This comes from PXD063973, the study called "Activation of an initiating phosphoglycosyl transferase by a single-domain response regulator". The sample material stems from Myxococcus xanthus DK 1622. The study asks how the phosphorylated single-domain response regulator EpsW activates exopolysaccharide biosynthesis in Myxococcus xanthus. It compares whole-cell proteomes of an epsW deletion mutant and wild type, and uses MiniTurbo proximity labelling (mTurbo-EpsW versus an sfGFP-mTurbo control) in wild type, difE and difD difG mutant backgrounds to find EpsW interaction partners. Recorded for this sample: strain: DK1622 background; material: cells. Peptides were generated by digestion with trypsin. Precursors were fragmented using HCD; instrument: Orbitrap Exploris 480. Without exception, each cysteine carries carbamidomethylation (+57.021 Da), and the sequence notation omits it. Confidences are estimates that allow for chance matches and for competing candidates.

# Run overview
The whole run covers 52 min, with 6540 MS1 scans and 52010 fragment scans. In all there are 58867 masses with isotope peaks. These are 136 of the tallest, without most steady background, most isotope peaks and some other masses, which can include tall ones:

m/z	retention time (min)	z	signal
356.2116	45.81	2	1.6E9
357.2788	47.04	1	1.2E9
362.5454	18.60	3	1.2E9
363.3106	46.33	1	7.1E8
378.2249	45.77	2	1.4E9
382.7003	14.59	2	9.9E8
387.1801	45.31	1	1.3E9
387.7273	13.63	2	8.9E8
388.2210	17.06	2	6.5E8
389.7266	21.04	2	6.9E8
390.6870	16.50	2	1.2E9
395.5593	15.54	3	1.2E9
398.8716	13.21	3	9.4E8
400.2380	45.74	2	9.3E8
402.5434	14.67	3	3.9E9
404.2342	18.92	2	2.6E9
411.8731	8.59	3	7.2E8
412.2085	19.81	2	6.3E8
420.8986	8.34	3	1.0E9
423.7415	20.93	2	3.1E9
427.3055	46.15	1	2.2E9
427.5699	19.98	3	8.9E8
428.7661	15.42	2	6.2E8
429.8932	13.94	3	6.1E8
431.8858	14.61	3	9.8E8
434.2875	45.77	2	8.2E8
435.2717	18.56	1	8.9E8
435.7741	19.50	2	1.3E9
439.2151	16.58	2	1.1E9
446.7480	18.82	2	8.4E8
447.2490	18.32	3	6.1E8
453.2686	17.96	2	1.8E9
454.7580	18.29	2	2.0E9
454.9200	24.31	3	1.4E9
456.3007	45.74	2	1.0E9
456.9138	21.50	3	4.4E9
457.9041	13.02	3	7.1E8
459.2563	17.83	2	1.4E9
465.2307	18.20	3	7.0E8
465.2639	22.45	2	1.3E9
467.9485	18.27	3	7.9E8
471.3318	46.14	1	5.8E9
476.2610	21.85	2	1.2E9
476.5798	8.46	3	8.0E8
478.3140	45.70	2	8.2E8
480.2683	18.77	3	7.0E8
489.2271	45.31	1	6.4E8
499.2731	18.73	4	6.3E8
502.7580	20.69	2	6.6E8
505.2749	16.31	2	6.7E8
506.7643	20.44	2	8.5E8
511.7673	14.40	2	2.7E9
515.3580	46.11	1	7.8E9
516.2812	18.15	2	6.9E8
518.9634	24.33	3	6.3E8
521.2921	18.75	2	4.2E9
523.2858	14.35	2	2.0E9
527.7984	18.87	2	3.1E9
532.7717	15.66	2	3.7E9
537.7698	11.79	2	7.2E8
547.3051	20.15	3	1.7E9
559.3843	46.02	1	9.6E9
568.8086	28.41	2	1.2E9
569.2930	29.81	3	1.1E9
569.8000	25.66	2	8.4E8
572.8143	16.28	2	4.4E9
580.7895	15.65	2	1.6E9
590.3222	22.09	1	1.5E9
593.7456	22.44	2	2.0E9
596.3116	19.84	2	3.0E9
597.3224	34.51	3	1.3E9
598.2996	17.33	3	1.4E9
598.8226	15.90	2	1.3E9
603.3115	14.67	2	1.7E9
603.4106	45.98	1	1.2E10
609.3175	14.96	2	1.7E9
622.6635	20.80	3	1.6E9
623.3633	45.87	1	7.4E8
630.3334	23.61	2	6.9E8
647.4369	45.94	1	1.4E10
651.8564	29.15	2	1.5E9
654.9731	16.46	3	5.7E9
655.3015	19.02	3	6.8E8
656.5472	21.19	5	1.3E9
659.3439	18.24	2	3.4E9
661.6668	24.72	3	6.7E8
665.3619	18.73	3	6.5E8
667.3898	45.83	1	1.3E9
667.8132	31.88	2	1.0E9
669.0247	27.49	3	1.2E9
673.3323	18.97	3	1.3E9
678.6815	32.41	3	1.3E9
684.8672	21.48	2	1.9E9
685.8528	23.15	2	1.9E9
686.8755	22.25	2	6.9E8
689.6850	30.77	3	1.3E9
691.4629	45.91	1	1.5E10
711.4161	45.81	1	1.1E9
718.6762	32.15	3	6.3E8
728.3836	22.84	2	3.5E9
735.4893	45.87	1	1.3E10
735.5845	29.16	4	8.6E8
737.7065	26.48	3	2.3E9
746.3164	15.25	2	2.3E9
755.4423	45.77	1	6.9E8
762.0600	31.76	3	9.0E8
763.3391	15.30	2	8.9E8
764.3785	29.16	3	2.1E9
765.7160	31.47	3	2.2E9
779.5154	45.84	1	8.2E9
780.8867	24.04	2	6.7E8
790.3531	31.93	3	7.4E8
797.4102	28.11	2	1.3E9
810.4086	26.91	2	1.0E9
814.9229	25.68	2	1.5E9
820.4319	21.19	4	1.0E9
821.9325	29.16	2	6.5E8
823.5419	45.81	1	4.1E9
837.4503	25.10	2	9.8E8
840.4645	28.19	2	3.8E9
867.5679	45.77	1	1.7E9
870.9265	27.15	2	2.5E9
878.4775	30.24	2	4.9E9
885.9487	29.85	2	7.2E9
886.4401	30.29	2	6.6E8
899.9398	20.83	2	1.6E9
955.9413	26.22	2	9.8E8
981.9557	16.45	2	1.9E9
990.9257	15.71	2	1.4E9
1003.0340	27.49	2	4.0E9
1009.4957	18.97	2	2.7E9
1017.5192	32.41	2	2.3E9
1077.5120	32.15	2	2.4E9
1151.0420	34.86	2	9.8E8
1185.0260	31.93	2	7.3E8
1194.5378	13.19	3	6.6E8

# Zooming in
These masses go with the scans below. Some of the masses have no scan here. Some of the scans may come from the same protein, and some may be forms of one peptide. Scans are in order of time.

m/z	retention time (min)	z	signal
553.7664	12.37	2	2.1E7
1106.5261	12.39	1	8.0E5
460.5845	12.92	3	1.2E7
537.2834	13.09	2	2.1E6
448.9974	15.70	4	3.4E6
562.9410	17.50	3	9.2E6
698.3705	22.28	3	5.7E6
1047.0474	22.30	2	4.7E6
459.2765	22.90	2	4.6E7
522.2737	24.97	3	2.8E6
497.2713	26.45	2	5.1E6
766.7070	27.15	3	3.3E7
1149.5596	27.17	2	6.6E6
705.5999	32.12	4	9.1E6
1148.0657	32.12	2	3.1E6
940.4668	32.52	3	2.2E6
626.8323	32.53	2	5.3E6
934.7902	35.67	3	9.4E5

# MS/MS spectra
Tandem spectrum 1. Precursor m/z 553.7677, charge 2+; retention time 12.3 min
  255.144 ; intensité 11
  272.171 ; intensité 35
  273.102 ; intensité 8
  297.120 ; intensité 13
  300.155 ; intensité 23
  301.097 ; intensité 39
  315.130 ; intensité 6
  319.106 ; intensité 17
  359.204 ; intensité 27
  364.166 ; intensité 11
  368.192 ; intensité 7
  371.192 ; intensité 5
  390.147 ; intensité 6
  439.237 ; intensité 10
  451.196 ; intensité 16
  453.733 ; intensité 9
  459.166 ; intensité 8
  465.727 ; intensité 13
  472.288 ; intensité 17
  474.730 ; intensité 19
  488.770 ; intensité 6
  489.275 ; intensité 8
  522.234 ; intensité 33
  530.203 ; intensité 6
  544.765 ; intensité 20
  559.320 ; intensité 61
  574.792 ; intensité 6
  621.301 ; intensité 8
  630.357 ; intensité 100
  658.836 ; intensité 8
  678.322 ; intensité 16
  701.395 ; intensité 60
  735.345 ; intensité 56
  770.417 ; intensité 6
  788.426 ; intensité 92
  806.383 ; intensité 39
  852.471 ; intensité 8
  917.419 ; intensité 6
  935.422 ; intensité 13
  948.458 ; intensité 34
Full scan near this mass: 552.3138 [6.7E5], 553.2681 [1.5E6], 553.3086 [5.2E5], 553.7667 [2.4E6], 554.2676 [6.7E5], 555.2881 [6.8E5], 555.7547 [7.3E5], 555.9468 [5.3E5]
Identified fragments:
m/z 255.144: y2-17
m/z 272.171: y2
m/z 301.097: b3-18
m/z 319.106: b3
m/z 359.204: y3
m/z 390.147: int(CSAA)
m/z 459.166: b5-18
m/z 465.727: y9-18^2
m/z 472.288: y4
m/z 474.730: y9^2
m/z 530.203: b6-18
m/z 544.765: parent-18^2
m/z 559.320: y5
m/z 630.357: y6
m/z 701.395: y7
m/z 770.417: y8-18
m/z 788.426: y8
m/z 948.458: y9
Likeliest peptide: GTCSAASLSPR, near certain, 99%
From: Uncharacterized protein (MXAN_5162, Q1D208)

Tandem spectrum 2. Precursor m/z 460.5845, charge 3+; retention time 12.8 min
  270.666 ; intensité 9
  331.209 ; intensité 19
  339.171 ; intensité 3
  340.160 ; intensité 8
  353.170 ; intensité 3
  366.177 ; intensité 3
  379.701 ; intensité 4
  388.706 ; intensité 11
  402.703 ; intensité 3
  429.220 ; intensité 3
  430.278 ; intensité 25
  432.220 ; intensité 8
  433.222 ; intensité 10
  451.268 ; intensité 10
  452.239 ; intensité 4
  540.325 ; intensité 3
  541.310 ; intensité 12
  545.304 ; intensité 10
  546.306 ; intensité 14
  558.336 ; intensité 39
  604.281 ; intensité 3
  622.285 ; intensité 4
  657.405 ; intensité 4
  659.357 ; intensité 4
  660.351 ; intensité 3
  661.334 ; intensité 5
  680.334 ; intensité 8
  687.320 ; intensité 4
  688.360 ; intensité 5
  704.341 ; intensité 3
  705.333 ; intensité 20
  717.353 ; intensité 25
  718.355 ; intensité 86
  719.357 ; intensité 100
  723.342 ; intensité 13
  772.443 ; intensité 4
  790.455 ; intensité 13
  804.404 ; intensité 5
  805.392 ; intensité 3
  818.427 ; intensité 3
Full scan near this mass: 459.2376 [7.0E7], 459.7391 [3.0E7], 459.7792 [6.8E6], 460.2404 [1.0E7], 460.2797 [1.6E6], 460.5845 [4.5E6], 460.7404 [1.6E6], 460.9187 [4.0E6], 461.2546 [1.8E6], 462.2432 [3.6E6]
Identified fragments:
m/z 331.209: y3
m/z 340.160: b3
m/z 353.170: b8-18^2
m/z 402.703: b9-18^2
m/z 430.278: y4
m/z 541.310: y5-17
m/z 558.336: y5
m/z 604.281: b7-18
m/z 657.405: y6
m/z 705.333: b8-18
m/z 723.342: b8
m/z 804.404: b9-18
Likeliest peptide: THTPAGGTVQVVGR, very likely, 90%
From: Glycogen debranching enzyme GlgX (glgX, Q1DC37)

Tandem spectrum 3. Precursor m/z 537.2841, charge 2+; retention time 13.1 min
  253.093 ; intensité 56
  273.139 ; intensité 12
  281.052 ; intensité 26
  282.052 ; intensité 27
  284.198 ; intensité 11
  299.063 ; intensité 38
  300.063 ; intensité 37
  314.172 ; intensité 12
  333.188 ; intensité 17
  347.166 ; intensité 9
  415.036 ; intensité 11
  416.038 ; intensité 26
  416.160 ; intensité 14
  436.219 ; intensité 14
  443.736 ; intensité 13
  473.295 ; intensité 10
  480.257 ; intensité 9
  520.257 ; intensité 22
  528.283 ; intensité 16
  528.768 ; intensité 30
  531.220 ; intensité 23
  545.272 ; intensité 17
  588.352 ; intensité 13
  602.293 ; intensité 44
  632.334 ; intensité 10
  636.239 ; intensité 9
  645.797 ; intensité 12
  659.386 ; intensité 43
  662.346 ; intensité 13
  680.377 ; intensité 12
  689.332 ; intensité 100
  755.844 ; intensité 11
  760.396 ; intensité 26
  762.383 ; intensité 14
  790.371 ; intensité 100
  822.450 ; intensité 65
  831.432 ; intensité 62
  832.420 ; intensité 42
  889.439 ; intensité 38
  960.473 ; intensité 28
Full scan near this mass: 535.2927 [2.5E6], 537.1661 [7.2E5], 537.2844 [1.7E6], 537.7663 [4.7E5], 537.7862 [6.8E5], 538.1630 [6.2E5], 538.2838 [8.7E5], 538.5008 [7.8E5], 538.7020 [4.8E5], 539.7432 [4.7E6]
Identified fragments:
m/z 273.139: y5^2
m/z 284.198: b3
m/z 333.188: y3
m/z 436.219: y9-18^2
m/z 528.283: parent-18^2
m/z 528.768: parent-17^2
m/z 545.272: y5
m/z 602.293: y6
m/z 689.332: y7
m/z 790.371: y8
m/z 889.439: y9
m/z 960.473: y10
Likeliest peptide: LAVTSGPDTGR, near certain, 99%
From: Sigma-54 dependent transcriptional regulator, Fis family (MXAN_0353, Q1DFE6)
Further peaks fit a co-eluting peptide: DHYAQLATR/2 at m/z 537.77, with b2 253.093, b3 416.160, y5 588.352, y6 659.386, y7 822.450

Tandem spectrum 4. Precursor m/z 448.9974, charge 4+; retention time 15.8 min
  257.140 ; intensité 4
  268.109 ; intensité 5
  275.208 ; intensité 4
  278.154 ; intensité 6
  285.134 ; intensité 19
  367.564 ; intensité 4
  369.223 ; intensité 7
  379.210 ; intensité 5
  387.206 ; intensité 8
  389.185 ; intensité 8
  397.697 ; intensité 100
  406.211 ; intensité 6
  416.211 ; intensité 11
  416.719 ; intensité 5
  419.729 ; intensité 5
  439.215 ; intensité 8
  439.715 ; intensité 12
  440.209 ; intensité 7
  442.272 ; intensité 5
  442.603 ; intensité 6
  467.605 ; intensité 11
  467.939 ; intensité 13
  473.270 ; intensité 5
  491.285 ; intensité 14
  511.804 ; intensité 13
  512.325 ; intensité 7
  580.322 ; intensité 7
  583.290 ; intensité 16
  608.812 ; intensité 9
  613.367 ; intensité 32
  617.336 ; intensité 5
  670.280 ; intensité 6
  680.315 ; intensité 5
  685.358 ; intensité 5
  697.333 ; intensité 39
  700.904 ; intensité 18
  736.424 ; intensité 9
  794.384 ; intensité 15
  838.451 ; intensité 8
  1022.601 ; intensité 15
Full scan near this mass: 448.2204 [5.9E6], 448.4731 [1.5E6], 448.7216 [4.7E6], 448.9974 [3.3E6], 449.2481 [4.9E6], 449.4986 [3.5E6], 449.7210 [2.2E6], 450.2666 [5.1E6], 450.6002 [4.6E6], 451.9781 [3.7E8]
Identified fragments:
m/z 275.208: y2
m/z 467.605: y13^3
m/z 467.939: y13^3 13C
m/z 491.285: y14^3
m/z 511.804: y9^2
m/z 700.904: y13^2
m/z 736.424: y14^2
m/z 1022.601: y9
Likeliest peptide: GTYAGLAHPASIEHLKK, very likely, 90%
From: Glycogen debranching enzyme GlgX (glgX, Q1DC37)

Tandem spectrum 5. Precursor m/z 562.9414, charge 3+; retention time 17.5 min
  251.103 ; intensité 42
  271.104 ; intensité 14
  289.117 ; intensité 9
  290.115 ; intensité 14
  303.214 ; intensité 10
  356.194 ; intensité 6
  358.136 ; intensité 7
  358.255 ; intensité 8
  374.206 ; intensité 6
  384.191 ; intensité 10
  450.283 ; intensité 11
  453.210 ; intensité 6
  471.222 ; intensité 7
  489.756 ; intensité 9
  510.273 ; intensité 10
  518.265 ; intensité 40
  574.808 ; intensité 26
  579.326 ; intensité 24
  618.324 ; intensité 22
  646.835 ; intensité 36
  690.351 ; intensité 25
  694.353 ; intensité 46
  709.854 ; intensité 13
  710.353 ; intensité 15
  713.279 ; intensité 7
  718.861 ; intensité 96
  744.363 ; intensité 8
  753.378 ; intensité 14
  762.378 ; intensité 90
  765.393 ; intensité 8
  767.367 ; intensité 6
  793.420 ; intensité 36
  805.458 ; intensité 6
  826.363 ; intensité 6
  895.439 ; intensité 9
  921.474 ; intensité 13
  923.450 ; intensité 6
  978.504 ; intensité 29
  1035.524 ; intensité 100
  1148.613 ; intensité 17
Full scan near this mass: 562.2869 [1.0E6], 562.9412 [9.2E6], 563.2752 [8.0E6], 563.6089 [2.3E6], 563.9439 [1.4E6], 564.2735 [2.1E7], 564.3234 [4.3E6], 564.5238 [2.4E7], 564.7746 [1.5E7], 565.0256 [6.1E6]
Identified fragments:
m/z 251.103: b2
m/z 289.117: int(SGSG)
m/z 290.115: b3-18
m/z 303.214: y2
m/z 356.194: int(LGGQ)
m/z 450.283: y3
m/z 489.756: y8^2
m/z 518.265: y9^2
m/z 574.808: y10^2
m/z 579.326: y4
m/z 618.324: y11^2
m/z 646.835: y12^2
m/z 690.351: y13^2
m/z 694.353: y5
m/z 709.854: y14-18^2
m/z 710.353: y14-17^2
m/z 718.861: y14^2
m/z 753.378: y15-18^2
m/z 762.378: y15^2
m/z 793.420: y6
m/z 921.474: y7
m/z 978.504: y8
m/z 1035.524: y9
m/z 1148.613: y10
Likeliest peptide: YSGSGSLGGQVDEFKR, near certain, 99%
From: Glycogen debranching enzyme GlgX (glgX, Q1DC37)

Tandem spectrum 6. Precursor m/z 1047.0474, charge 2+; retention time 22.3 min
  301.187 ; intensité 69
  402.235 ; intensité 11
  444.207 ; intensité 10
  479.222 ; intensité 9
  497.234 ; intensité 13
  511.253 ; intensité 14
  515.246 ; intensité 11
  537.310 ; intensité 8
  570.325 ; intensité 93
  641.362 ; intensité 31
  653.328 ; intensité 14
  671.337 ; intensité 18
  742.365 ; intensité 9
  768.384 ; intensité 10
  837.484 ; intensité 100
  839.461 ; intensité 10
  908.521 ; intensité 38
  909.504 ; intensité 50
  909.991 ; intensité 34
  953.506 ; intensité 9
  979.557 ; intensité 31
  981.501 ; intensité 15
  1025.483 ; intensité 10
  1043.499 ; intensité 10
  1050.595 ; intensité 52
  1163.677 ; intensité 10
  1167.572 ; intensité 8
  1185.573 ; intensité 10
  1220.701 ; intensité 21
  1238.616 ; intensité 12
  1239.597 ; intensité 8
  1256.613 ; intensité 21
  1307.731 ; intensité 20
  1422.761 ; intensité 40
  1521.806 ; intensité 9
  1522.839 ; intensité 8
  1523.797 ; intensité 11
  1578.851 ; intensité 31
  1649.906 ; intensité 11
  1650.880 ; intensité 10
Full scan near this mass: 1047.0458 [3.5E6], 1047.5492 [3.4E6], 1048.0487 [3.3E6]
Identified fragments:
m/z 301.187: y3
m/z 402.235: y4
m/z 444.207: b5
m/z 497.234: b6-18
m/z 511.253: int(PAAGVD)
m/z 515.246: b6
m/z 570.325: y6
m/z 641.362: y7
m/z 653.328: b8-18
m/z 671.337: b8
m/z 837.484: y9
m/z 908.521: y10
m/z 979.557: y11
m/z 1025.483: b12-18
m/z 1043.499: b12
m/z 1050.595: y12
m/z 1163.677: y13
m/z 1167.572: b14-18
m/z 1185.573: b14
m/z 1220.701: y14
m/z 1256.613: b15
m/z 1307.731: y15
m/z 1422.761: y16
m/z 1578.851: y18
Likeliest peptide: TSSPAAGVDSGIAAAPVAPATPGK, near certain, 99%
From: Uncharacterized protein (MXAN_5162, Q1D208)

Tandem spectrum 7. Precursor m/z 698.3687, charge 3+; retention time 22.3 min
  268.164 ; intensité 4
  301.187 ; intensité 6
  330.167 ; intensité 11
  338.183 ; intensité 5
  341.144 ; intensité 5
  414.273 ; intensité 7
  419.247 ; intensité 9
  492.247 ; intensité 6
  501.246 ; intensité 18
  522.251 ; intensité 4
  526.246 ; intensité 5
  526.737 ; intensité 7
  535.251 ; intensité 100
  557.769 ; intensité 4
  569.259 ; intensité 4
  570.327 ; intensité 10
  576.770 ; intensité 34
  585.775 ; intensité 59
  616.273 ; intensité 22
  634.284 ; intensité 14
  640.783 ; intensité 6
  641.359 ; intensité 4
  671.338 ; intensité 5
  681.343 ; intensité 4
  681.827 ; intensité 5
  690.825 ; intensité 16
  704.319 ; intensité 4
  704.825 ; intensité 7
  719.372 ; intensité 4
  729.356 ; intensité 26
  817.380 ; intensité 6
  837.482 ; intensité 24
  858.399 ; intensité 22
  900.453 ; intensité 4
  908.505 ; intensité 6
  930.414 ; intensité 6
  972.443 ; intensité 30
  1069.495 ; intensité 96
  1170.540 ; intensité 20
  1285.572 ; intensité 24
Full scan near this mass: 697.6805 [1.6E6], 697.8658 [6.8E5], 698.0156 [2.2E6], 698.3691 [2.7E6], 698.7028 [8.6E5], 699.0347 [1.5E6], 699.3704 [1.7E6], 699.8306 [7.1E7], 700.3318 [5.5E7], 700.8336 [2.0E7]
Same neutral mass as scan 6, in a different charge state and at about the same time. The peaks in common include that scan's b8, y3, y6, y7, y9 and y10.
Identified fragments:
m/z 301.187: y3
m/z 419.247: y9^2
m/z 570.327: y6
m/z 641.359: y7
m/z 671.338: b8
m/z 837.482: y9
m/z 908.505: y10
m/z 930.414: b11
Likeliest peptide: TSSPAAGVDSGIAAAPVAPATPGK, very likely, 90%
From: Uncharacterized protein (MXAN_5162, Q1D208)

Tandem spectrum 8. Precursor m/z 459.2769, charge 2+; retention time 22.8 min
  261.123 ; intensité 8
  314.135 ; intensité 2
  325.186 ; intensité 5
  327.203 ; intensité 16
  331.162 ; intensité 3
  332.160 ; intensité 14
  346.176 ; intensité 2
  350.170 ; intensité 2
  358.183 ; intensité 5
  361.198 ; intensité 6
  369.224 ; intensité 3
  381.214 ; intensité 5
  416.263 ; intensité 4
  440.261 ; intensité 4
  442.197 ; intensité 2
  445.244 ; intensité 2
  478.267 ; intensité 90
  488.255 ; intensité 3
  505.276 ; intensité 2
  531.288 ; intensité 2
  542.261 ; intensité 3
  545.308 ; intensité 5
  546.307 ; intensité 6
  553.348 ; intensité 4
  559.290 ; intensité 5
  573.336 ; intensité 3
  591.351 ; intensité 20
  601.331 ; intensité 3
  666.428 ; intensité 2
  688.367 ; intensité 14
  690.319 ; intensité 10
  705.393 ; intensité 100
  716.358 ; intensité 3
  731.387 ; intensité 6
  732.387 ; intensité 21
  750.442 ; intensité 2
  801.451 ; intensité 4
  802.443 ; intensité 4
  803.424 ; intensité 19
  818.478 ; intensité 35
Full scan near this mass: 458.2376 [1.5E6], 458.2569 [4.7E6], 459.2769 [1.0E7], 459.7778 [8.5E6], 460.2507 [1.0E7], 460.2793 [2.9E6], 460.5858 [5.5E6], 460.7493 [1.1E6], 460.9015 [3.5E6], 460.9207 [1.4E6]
Identified fragments:
m/z 261.123: int(PY)
m/z 325.186: int(NLP)
m/z 327.203: b3
m/z 332.160: int(PYA)
m/z 381.214: y3
m/z 445.244: int(LPYA)
m/z 478.267: y4
m/z 488.255: int(NLPY)
m/z 591.351: y5
m/z 688.367: y6-17
m/z 705.393: y6
m/z 801.451: y7-17
m/z 818.478: y7
Likeliest peptide: VLNLPYAK, near certain, 99%
From: Uncharacterized protein (MXAN_5162, Q1D208)

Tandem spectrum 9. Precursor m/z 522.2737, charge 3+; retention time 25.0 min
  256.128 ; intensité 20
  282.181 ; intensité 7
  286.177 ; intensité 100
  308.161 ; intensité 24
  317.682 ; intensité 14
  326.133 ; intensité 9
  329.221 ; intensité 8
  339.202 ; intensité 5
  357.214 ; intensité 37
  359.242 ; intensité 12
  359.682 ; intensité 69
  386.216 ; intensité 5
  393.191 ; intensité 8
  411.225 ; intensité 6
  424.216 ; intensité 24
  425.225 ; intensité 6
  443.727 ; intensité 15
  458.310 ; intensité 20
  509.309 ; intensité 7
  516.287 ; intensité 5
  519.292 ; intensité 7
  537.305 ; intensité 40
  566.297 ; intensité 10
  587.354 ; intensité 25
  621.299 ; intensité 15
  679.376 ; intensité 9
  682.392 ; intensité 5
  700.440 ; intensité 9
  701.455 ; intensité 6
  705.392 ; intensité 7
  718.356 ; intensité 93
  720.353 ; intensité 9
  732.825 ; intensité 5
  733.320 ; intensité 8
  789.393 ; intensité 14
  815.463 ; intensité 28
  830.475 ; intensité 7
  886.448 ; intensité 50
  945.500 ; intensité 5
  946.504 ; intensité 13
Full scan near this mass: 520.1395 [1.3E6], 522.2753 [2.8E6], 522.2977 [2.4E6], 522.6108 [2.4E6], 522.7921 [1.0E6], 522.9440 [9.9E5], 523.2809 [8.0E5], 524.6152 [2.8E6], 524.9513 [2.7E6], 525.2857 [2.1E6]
Identified fragments:
m/z 256.128: int(PAS)
m/z 282.181: int(PAL)
m/z 359.682: y6^2
m/z 393.191: y3
m/z 424.216: int(PASPA)
m/z 443.727: y8^2
m/z 537.305: int(PASPAL)
m/z 566.297: b7
m/z 621.299: y5
m/z 679.376: b8
m/z 718.356: y6
m/z 789.393: y7
m/z 886.448: y8
Likeliest peptide: AAPASPALPAPVESMR, very likely, 90%
From: Uncharacterized protein (MXAN_5162, Q1D208)

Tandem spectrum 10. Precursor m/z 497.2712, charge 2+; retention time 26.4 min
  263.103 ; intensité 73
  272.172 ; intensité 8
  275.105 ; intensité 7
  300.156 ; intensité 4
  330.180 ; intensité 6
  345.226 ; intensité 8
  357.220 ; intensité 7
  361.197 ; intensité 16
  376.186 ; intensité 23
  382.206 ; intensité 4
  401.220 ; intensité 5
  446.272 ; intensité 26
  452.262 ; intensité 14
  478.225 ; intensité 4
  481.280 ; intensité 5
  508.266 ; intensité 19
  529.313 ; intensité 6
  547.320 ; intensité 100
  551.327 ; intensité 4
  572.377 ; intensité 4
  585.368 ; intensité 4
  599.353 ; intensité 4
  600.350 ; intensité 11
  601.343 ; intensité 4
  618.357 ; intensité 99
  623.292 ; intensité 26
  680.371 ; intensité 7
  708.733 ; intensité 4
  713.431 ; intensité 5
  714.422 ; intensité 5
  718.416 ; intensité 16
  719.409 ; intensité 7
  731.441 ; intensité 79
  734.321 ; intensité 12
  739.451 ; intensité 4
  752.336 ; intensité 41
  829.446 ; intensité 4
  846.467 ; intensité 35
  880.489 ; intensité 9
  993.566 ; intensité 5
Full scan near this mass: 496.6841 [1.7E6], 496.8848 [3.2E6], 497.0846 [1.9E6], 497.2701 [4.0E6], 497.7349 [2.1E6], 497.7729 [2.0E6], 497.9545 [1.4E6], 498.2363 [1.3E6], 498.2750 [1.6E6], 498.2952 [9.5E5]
Identified fragments:
m/z 263.103: b2
m/z 300.156: int(DLA)
m/z 345.226: y3
m/z 357.220: y7-18^2
m/z 376.186: b3
m/z 446.272: y4
m/z 529.313: y5-18
m/z 547.320: y5
m/z 600.350: y6-18
m/z 618.357: y6
m/z 713.431: y7-18
m/z 731.441: y7
m/z 829.446: y8-17
m/z 846.467: y8
Likeliest peptide: FDLATTLGR, near certain, 99%
From: Glycogen debranching enzyme GlgX (glgX, Q1DC37)

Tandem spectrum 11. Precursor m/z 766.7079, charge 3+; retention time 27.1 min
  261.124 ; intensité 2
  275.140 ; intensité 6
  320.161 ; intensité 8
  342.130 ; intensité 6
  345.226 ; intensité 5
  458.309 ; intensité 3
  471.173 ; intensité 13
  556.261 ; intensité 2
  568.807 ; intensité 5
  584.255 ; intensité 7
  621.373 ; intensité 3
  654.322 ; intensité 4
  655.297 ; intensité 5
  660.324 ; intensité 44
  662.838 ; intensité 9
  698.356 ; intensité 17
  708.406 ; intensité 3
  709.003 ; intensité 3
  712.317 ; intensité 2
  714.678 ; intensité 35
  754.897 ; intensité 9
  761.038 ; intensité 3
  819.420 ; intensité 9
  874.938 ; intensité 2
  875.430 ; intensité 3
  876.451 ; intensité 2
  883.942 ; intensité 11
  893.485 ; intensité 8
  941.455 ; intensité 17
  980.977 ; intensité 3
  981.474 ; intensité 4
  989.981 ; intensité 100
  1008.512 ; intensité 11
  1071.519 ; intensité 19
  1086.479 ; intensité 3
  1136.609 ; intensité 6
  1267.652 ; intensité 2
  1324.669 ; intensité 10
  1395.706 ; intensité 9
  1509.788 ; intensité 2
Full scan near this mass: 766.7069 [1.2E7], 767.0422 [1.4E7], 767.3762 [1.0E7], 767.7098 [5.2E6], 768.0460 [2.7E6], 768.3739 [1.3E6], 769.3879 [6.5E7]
Identified fragments:
m/z 261.124: int(YP)
m/z 320.161: b3
m/z 342.130: int(PDE)
m/z 345.226: y3
m/z 458.309: y4
m/z 471.173: int(PDEE)
m/z 568.807: y10^2
m/z 584.255: int(PDEEI)
m/z 621.373: y5
m/z 654.322: y12-17^2
m/z 655.297: int(PDEEIA)
m/z 660.324: y18^3
m/z 662.838: y12^2
m/z 698.356: y13^2
m/z 708.406: y6
m/z 714.678: y19^3
m/z 754.897: y14^2
m/z 761.038: parent-17^3
m/z 819.420: y15^2
m/z 874.938: y16-18^2
m/z 875.430: y16-17^2
m/z 876.451: y8-17
m/z 883.942: y16^2
m/z 893.485: y8
m/z 941.455: y17^2
m/z 980.977: y18-18^2
m/z 981.474: y18-17^2
m/z 989.981: y18^2
m/z 1008.512: y9
m/z 1071.519: y19^2
m/z 1136.609: y10
m/z 1267.652: y11
m/z 1324.669: y12
m/z 1395.706: y13
Likeliest peptide: GVYPDEEIAGMKDQGSYLGLR, near certain, 99%
From: Uncharacterized protein (MXAN_5162, Q1D208)

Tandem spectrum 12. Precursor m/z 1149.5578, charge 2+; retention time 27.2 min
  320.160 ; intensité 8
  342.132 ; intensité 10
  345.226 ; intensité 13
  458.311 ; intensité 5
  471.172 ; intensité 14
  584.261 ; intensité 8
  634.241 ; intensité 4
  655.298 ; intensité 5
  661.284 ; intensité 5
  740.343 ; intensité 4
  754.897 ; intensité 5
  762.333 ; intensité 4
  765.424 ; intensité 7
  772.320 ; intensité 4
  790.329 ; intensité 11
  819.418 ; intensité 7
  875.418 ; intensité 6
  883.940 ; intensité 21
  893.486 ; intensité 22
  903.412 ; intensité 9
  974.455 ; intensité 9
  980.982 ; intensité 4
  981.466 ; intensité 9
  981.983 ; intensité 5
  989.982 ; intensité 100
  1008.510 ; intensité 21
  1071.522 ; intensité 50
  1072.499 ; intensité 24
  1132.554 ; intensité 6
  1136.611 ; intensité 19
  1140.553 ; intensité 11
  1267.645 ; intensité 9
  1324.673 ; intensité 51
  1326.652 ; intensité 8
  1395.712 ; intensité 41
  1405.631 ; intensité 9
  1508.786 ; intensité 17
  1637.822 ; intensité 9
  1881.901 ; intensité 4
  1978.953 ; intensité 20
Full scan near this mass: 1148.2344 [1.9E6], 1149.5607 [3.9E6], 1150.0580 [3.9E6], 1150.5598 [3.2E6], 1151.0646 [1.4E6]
Same neutral mass as scan 11, in a different charge state and at about the same time. Shared peaks include that scan's y11, y12, y13, y14^2, y15^2, y16^2, y18^2 and y19^2.
Identified fragments:
m/z 320.160: b3
m/z 342.132: int(PDE)
m/z 345.226: y3
m/z 458.311: y4
m/z 471.172: int(PDEE)
m/z 584.261: int(PDEEI)
m/z 655.298: int(PDEEIA)
m/z 661.284: b6
m/z 754.897: y14^2
m/z 762.333: a7
m/z 765.424: y7
m/z 772.320: b7-18
m/z 790.329: b7
m/z 819.418: y15^2
m/z 875.418: y16-17^2
m/z 883.940: y16^2
m/z 893.486: y8
m/z 903.412: b8
m/z 974.455: b9
m/z 980.982: y18-18^2
m/z 981.466: y18-17^2
m/z 989.982: y18^2
m/z 1008.510: y9
m/z 1071.522: y19^2
m/z 1136.611: y10
m/z 1140.553: parent-18^2
m/z 1267.645: y11
m/z 1324.673: y12
m/z 1395.712: y13
m/z 1405.631: b13
m/z 1508.786: y14
m/z 1637.822: y15
m/z 1881.901: y17
m/z 1978.953: y18
Likeliest peptide: GVYPDEEIAGMKDQGSYLGLR, near certain, 99%
From: Uncharacterized protein (MXAN_5162, Q1D208)

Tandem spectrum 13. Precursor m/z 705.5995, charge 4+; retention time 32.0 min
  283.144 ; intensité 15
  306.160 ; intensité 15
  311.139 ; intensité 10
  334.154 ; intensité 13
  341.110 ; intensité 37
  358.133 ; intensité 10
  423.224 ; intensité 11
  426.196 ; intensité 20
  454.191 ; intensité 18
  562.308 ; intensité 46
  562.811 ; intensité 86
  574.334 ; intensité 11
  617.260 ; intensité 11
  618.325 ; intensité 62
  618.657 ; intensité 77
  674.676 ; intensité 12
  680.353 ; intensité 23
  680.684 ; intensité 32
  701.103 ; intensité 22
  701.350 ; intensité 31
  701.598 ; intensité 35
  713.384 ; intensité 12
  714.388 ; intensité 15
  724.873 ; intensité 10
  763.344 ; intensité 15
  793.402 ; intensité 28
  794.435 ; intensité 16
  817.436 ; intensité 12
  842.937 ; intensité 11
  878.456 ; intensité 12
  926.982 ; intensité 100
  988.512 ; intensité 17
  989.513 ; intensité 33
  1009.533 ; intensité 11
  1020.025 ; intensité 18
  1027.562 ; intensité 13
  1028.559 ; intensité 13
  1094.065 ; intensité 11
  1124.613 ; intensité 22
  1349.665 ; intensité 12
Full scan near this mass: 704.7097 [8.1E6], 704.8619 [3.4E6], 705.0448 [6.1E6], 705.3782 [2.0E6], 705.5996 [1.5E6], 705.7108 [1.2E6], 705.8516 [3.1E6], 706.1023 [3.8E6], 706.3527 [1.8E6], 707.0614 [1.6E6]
Identified fragments:
m/z 283.144: int(YF-28)
m/z 306.160: int(FW-28)
m/z 311.139: int(YF)
m/z 334.154: int(FW)
m/z 341.110: b3-17
m/z 358.133: b3
m/z 454.191: b4-17
m/z 574.334: y5
m/z 617.260: b5-17
m/z 618.325: y18^3
m/z 618.657: y18^3 13C
m/z 680.353: y19^3
m/z 680.684: y19^3 13C
m/z 701.103: parent-18^4
m/z 701.350: parent-17^4
m/z 701.598: parent-17^4 13C
m/z 724.873: y14^2
m/z 763.344: b6-18
m/z 793.402: y15^2
m/z 842.937: y16^2
m/z 878.456: y17^2
m/z 926.982: y18^2
m/z 1020.025: y19^2
m/z 1349.665: y13
Likeliest peptide: QDNLYFWPAVHVTGATSDKDWGALK, very likely, 90%
From: Uncharacterized protein (MXAN_5162, Q1D208)

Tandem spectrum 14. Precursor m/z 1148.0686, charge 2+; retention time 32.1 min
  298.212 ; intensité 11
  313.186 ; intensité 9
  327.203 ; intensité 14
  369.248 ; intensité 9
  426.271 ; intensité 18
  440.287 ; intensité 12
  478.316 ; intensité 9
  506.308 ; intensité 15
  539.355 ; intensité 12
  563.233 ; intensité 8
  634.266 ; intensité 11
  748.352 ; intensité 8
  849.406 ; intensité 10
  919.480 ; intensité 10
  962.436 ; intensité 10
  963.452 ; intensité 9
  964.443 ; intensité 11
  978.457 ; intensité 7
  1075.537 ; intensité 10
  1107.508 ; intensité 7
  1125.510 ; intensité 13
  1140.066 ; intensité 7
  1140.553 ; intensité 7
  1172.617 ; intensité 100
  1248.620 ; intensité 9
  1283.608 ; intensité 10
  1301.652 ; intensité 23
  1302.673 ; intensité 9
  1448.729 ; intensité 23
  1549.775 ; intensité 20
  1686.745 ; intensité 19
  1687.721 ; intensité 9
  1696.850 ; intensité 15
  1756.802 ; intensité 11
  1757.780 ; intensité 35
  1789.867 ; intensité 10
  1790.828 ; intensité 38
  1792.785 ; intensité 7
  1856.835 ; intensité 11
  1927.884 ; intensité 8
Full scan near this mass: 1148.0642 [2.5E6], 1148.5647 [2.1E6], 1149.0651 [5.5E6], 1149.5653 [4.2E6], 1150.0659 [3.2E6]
Identified fragments: none made
Likeliest peptide: not identified

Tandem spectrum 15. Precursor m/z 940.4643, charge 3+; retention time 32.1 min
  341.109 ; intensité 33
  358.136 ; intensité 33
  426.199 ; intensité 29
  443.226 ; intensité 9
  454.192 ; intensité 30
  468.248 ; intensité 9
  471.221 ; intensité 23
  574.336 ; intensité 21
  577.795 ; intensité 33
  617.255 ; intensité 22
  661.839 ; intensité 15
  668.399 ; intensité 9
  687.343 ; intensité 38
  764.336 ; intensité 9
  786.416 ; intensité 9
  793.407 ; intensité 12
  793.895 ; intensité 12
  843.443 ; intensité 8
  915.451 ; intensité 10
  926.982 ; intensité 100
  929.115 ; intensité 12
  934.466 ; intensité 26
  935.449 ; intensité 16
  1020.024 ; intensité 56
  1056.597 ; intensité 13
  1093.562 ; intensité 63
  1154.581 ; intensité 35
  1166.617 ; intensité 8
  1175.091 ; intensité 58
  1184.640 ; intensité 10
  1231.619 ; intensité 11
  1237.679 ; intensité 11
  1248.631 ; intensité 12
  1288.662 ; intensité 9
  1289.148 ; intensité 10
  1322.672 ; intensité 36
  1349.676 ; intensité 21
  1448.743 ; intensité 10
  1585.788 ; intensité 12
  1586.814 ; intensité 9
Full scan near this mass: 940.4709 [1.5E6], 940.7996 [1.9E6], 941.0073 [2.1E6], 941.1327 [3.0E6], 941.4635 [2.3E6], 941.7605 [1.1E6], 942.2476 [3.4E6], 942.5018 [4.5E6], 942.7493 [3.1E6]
The same neutral mass as scan 13, at another charge and at about the same time. Shared peaks include that scan's b3, y5, y13, y15^2, y18^2 and y19^2.
Identified fragments:
m/z 341.109: b3-17
m/z 358.136: b3
m/z 443.226: a4
m/z 454.192: b4-17
m/z 471.221: b4
m/z 574.336: y5
m/z 617.255: b5-17
m/z 764.336: b6-17
m/z 793.407: y15^2
m/z 915.451: y8-17
m/z 926.982: y18^2
m/z 934.466: parent-18^3
m/z 935.449: b17-18^2
m/z 1020.024: y19^2
m/z 1093.562: y20^2
m/z 1175.091: y21^2
m/z 1231.619: y22^2
m/z 1248.631: y12
m/z 1288.662: y23^2
m/z 1349.676: y13
m/z 1448.743: y14
m/z 1585.788: y15
Likeliest peptide: QDNLYFWPAVHVTGATSDKDWGALK, very likely, 90%
From: Uncharacterized protein (MXAN_5162, Q1D208)

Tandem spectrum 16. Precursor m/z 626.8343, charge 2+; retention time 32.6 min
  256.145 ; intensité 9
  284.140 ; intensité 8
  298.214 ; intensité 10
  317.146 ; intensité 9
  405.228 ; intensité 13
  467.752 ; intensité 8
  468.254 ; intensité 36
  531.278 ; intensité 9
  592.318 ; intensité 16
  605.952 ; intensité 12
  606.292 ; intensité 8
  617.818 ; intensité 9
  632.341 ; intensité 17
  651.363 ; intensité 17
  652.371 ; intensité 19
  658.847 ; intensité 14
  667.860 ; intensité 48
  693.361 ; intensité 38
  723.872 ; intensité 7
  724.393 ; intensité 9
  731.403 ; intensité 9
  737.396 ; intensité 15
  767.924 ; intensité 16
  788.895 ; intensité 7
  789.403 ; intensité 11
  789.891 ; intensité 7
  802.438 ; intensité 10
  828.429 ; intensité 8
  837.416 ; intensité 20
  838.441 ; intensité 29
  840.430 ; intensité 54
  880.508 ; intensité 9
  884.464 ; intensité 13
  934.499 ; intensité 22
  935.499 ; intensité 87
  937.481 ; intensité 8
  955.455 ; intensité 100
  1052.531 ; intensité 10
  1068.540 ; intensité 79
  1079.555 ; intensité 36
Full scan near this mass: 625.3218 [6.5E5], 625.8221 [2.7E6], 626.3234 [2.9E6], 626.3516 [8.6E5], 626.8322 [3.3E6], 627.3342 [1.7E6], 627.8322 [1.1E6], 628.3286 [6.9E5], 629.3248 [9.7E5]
Identified fragments:
m/z 298.214: b3
m/z 592.318: y5
m/z 693.361: y6
m/z 840.430: y7
m/z 955.455: y8
m/z 1068.540: y9
Likeliest peptide: ALLDFTCALTK, near certain, 99%
From: Glycogen debranching enzyme GlgX (glgX, Q1DC37)
Further peaks fit a co-eluting peptide: ATGSPWFVMVR/2 at m/z 625.82, with b4 317.146, y3 405.228, y5 651.363, y7 934.499

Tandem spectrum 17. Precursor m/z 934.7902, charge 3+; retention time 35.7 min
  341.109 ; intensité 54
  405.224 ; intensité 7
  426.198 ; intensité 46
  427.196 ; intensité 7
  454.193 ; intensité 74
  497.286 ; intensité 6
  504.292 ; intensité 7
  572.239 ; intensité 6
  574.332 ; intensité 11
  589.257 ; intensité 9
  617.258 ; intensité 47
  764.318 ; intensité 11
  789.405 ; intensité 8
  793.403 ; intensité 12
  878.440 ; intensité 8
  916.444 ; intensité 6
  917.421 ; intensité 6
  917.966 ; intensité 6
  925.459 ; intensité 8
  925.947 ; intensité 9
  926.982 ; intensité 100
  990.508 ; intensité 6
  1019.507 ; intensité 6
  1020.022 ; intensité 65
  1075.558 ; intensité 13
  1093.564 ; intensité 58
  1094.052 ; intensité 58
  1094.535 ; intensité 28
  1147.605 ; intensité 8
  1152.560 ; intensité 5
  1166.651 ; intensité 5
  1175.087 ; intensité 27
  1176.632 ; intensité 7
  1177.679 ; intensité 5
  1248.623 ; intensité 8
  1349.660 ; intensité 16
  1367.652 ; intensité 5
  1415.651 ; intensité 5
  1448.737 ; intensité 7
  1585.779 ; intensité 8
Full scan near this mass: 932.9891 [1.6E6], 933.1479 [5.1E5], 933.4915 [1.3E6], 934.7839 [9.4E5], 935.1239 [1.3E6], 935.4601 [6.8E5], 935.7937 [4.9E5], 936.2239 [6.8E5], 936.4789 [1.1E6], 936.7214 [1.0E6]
Relative to scan 13, the neutral mass is about 17.02 Da lighter. The peaks in common include scan 13's y5, y13, y15^2, y18^2 and y19^2. Shifted by that mass: that scan's b3 to 341.109.
Identified fragments:
m/z 341.109: b3
m/z 405.224: int(PAVH)
m/z 426.198: a4
m/z 454.193: b4
m/z 504.292: int(PAVHV)
m/z 574.332: y5
m/z 589.257: a5
m/z 617.258: b5
m/z 764.318: b6
m/z 793.403: y15^2
m/z 917.966: y18-18^2
m/z 926.982: y18^2
m/z 1019.507: y9
m/z 1020.022: y19^2
m/z 1093.564: y20^2
m/z 1175.087: y21^2
m/z 1248.623: y12
m/z 1349.660: y13
m/z 1448.737: y14
m/z 1585.779: y15
Likeliest peptide: [Gln->pyro-Glu]-QDNLYFWPAVHVTGATSDKDWGALK, near certain, 99%
From: Uncharacterized protein (MXAN_5162, Q1D208)

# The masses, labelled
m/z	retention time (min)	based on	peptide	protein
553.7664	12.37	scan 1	GTCSAASLSPR	Uncharacterized protein (Q1D208)
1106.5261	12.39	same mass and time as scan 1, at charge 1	GTCSAASLSPR	Uncharacterized protein (Q1D208)
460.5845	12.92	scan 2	THTPAGGTVQVVGR	glgX
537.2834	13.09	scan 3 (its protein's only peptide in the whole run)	LAVTSGPDTGR	Sigma-54 dependent transcriptional regulator, Fis family (Q1DFE6) (rests on one peptide)
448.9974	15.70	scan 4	GTYAGLAHPASIEHLKK	glgX
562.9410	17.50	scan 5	YSGSGSLGGQVDEFKR	glgX
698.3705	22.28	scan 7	TSSPAAGVDSGIAAAPVAPATPGK	Uncharacterized protein (Q1D208)
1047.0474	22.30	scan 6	TSSPAAGVDSGIAAAPVAPATPGK	Uncharacterized protein (Q1D208)
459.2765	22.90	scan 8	VLNLPYAK	Uncharacterized protein (Q1D208)
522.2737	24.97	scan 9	AAPASPALPAPVESMR	Uncharacterized protein (Q1D208)
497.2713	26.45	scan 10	FDLATTLGR	glgX
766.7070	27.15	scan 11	GVYPDEEIAGMKDQGSYLGLR	Uncharacterized protein (Q1D208)
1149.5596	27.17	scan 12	GVYPDEEIAGMKDQGSYLGLR	Uncharacterized protein (Q1D208)
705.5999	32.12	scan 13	QDNLYFWPAVHVTGATSDKDWGALK	Uncharacterized protein (Q1D208)
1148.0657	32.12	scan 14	unlabelled	-
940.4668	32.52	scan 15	QDNLYFWPAVHVTGATSDKDWGALK	Uncharacterized protein (Q1D208)
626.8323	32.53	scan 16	ALLDFTCALTK	glgX
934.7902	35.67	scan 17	[Gln->pyro-Glu]-QDNLYFWPAVHVTGATSDKDWGALK	Uncharacterized protein (Q1D208)

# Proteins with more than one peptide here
- Scans 1, 6, 7, 8, 9, 11, 12, 13, 15 and 17: 6 peptides of Uncharacterized protein (MXAN_5162, Q1D208). These scans cover residues 59-82, 131-157 and 214-267 of its 283 residues.
- Scans 2, 4, 5, 10 and 16: 5 peptides of Glycogen debranching enzyme GlgX (glgX, Q1DC37). These scans cover residues 187-203, 246-261, 352-360, 566-576 and 689-702 of its 713 residues.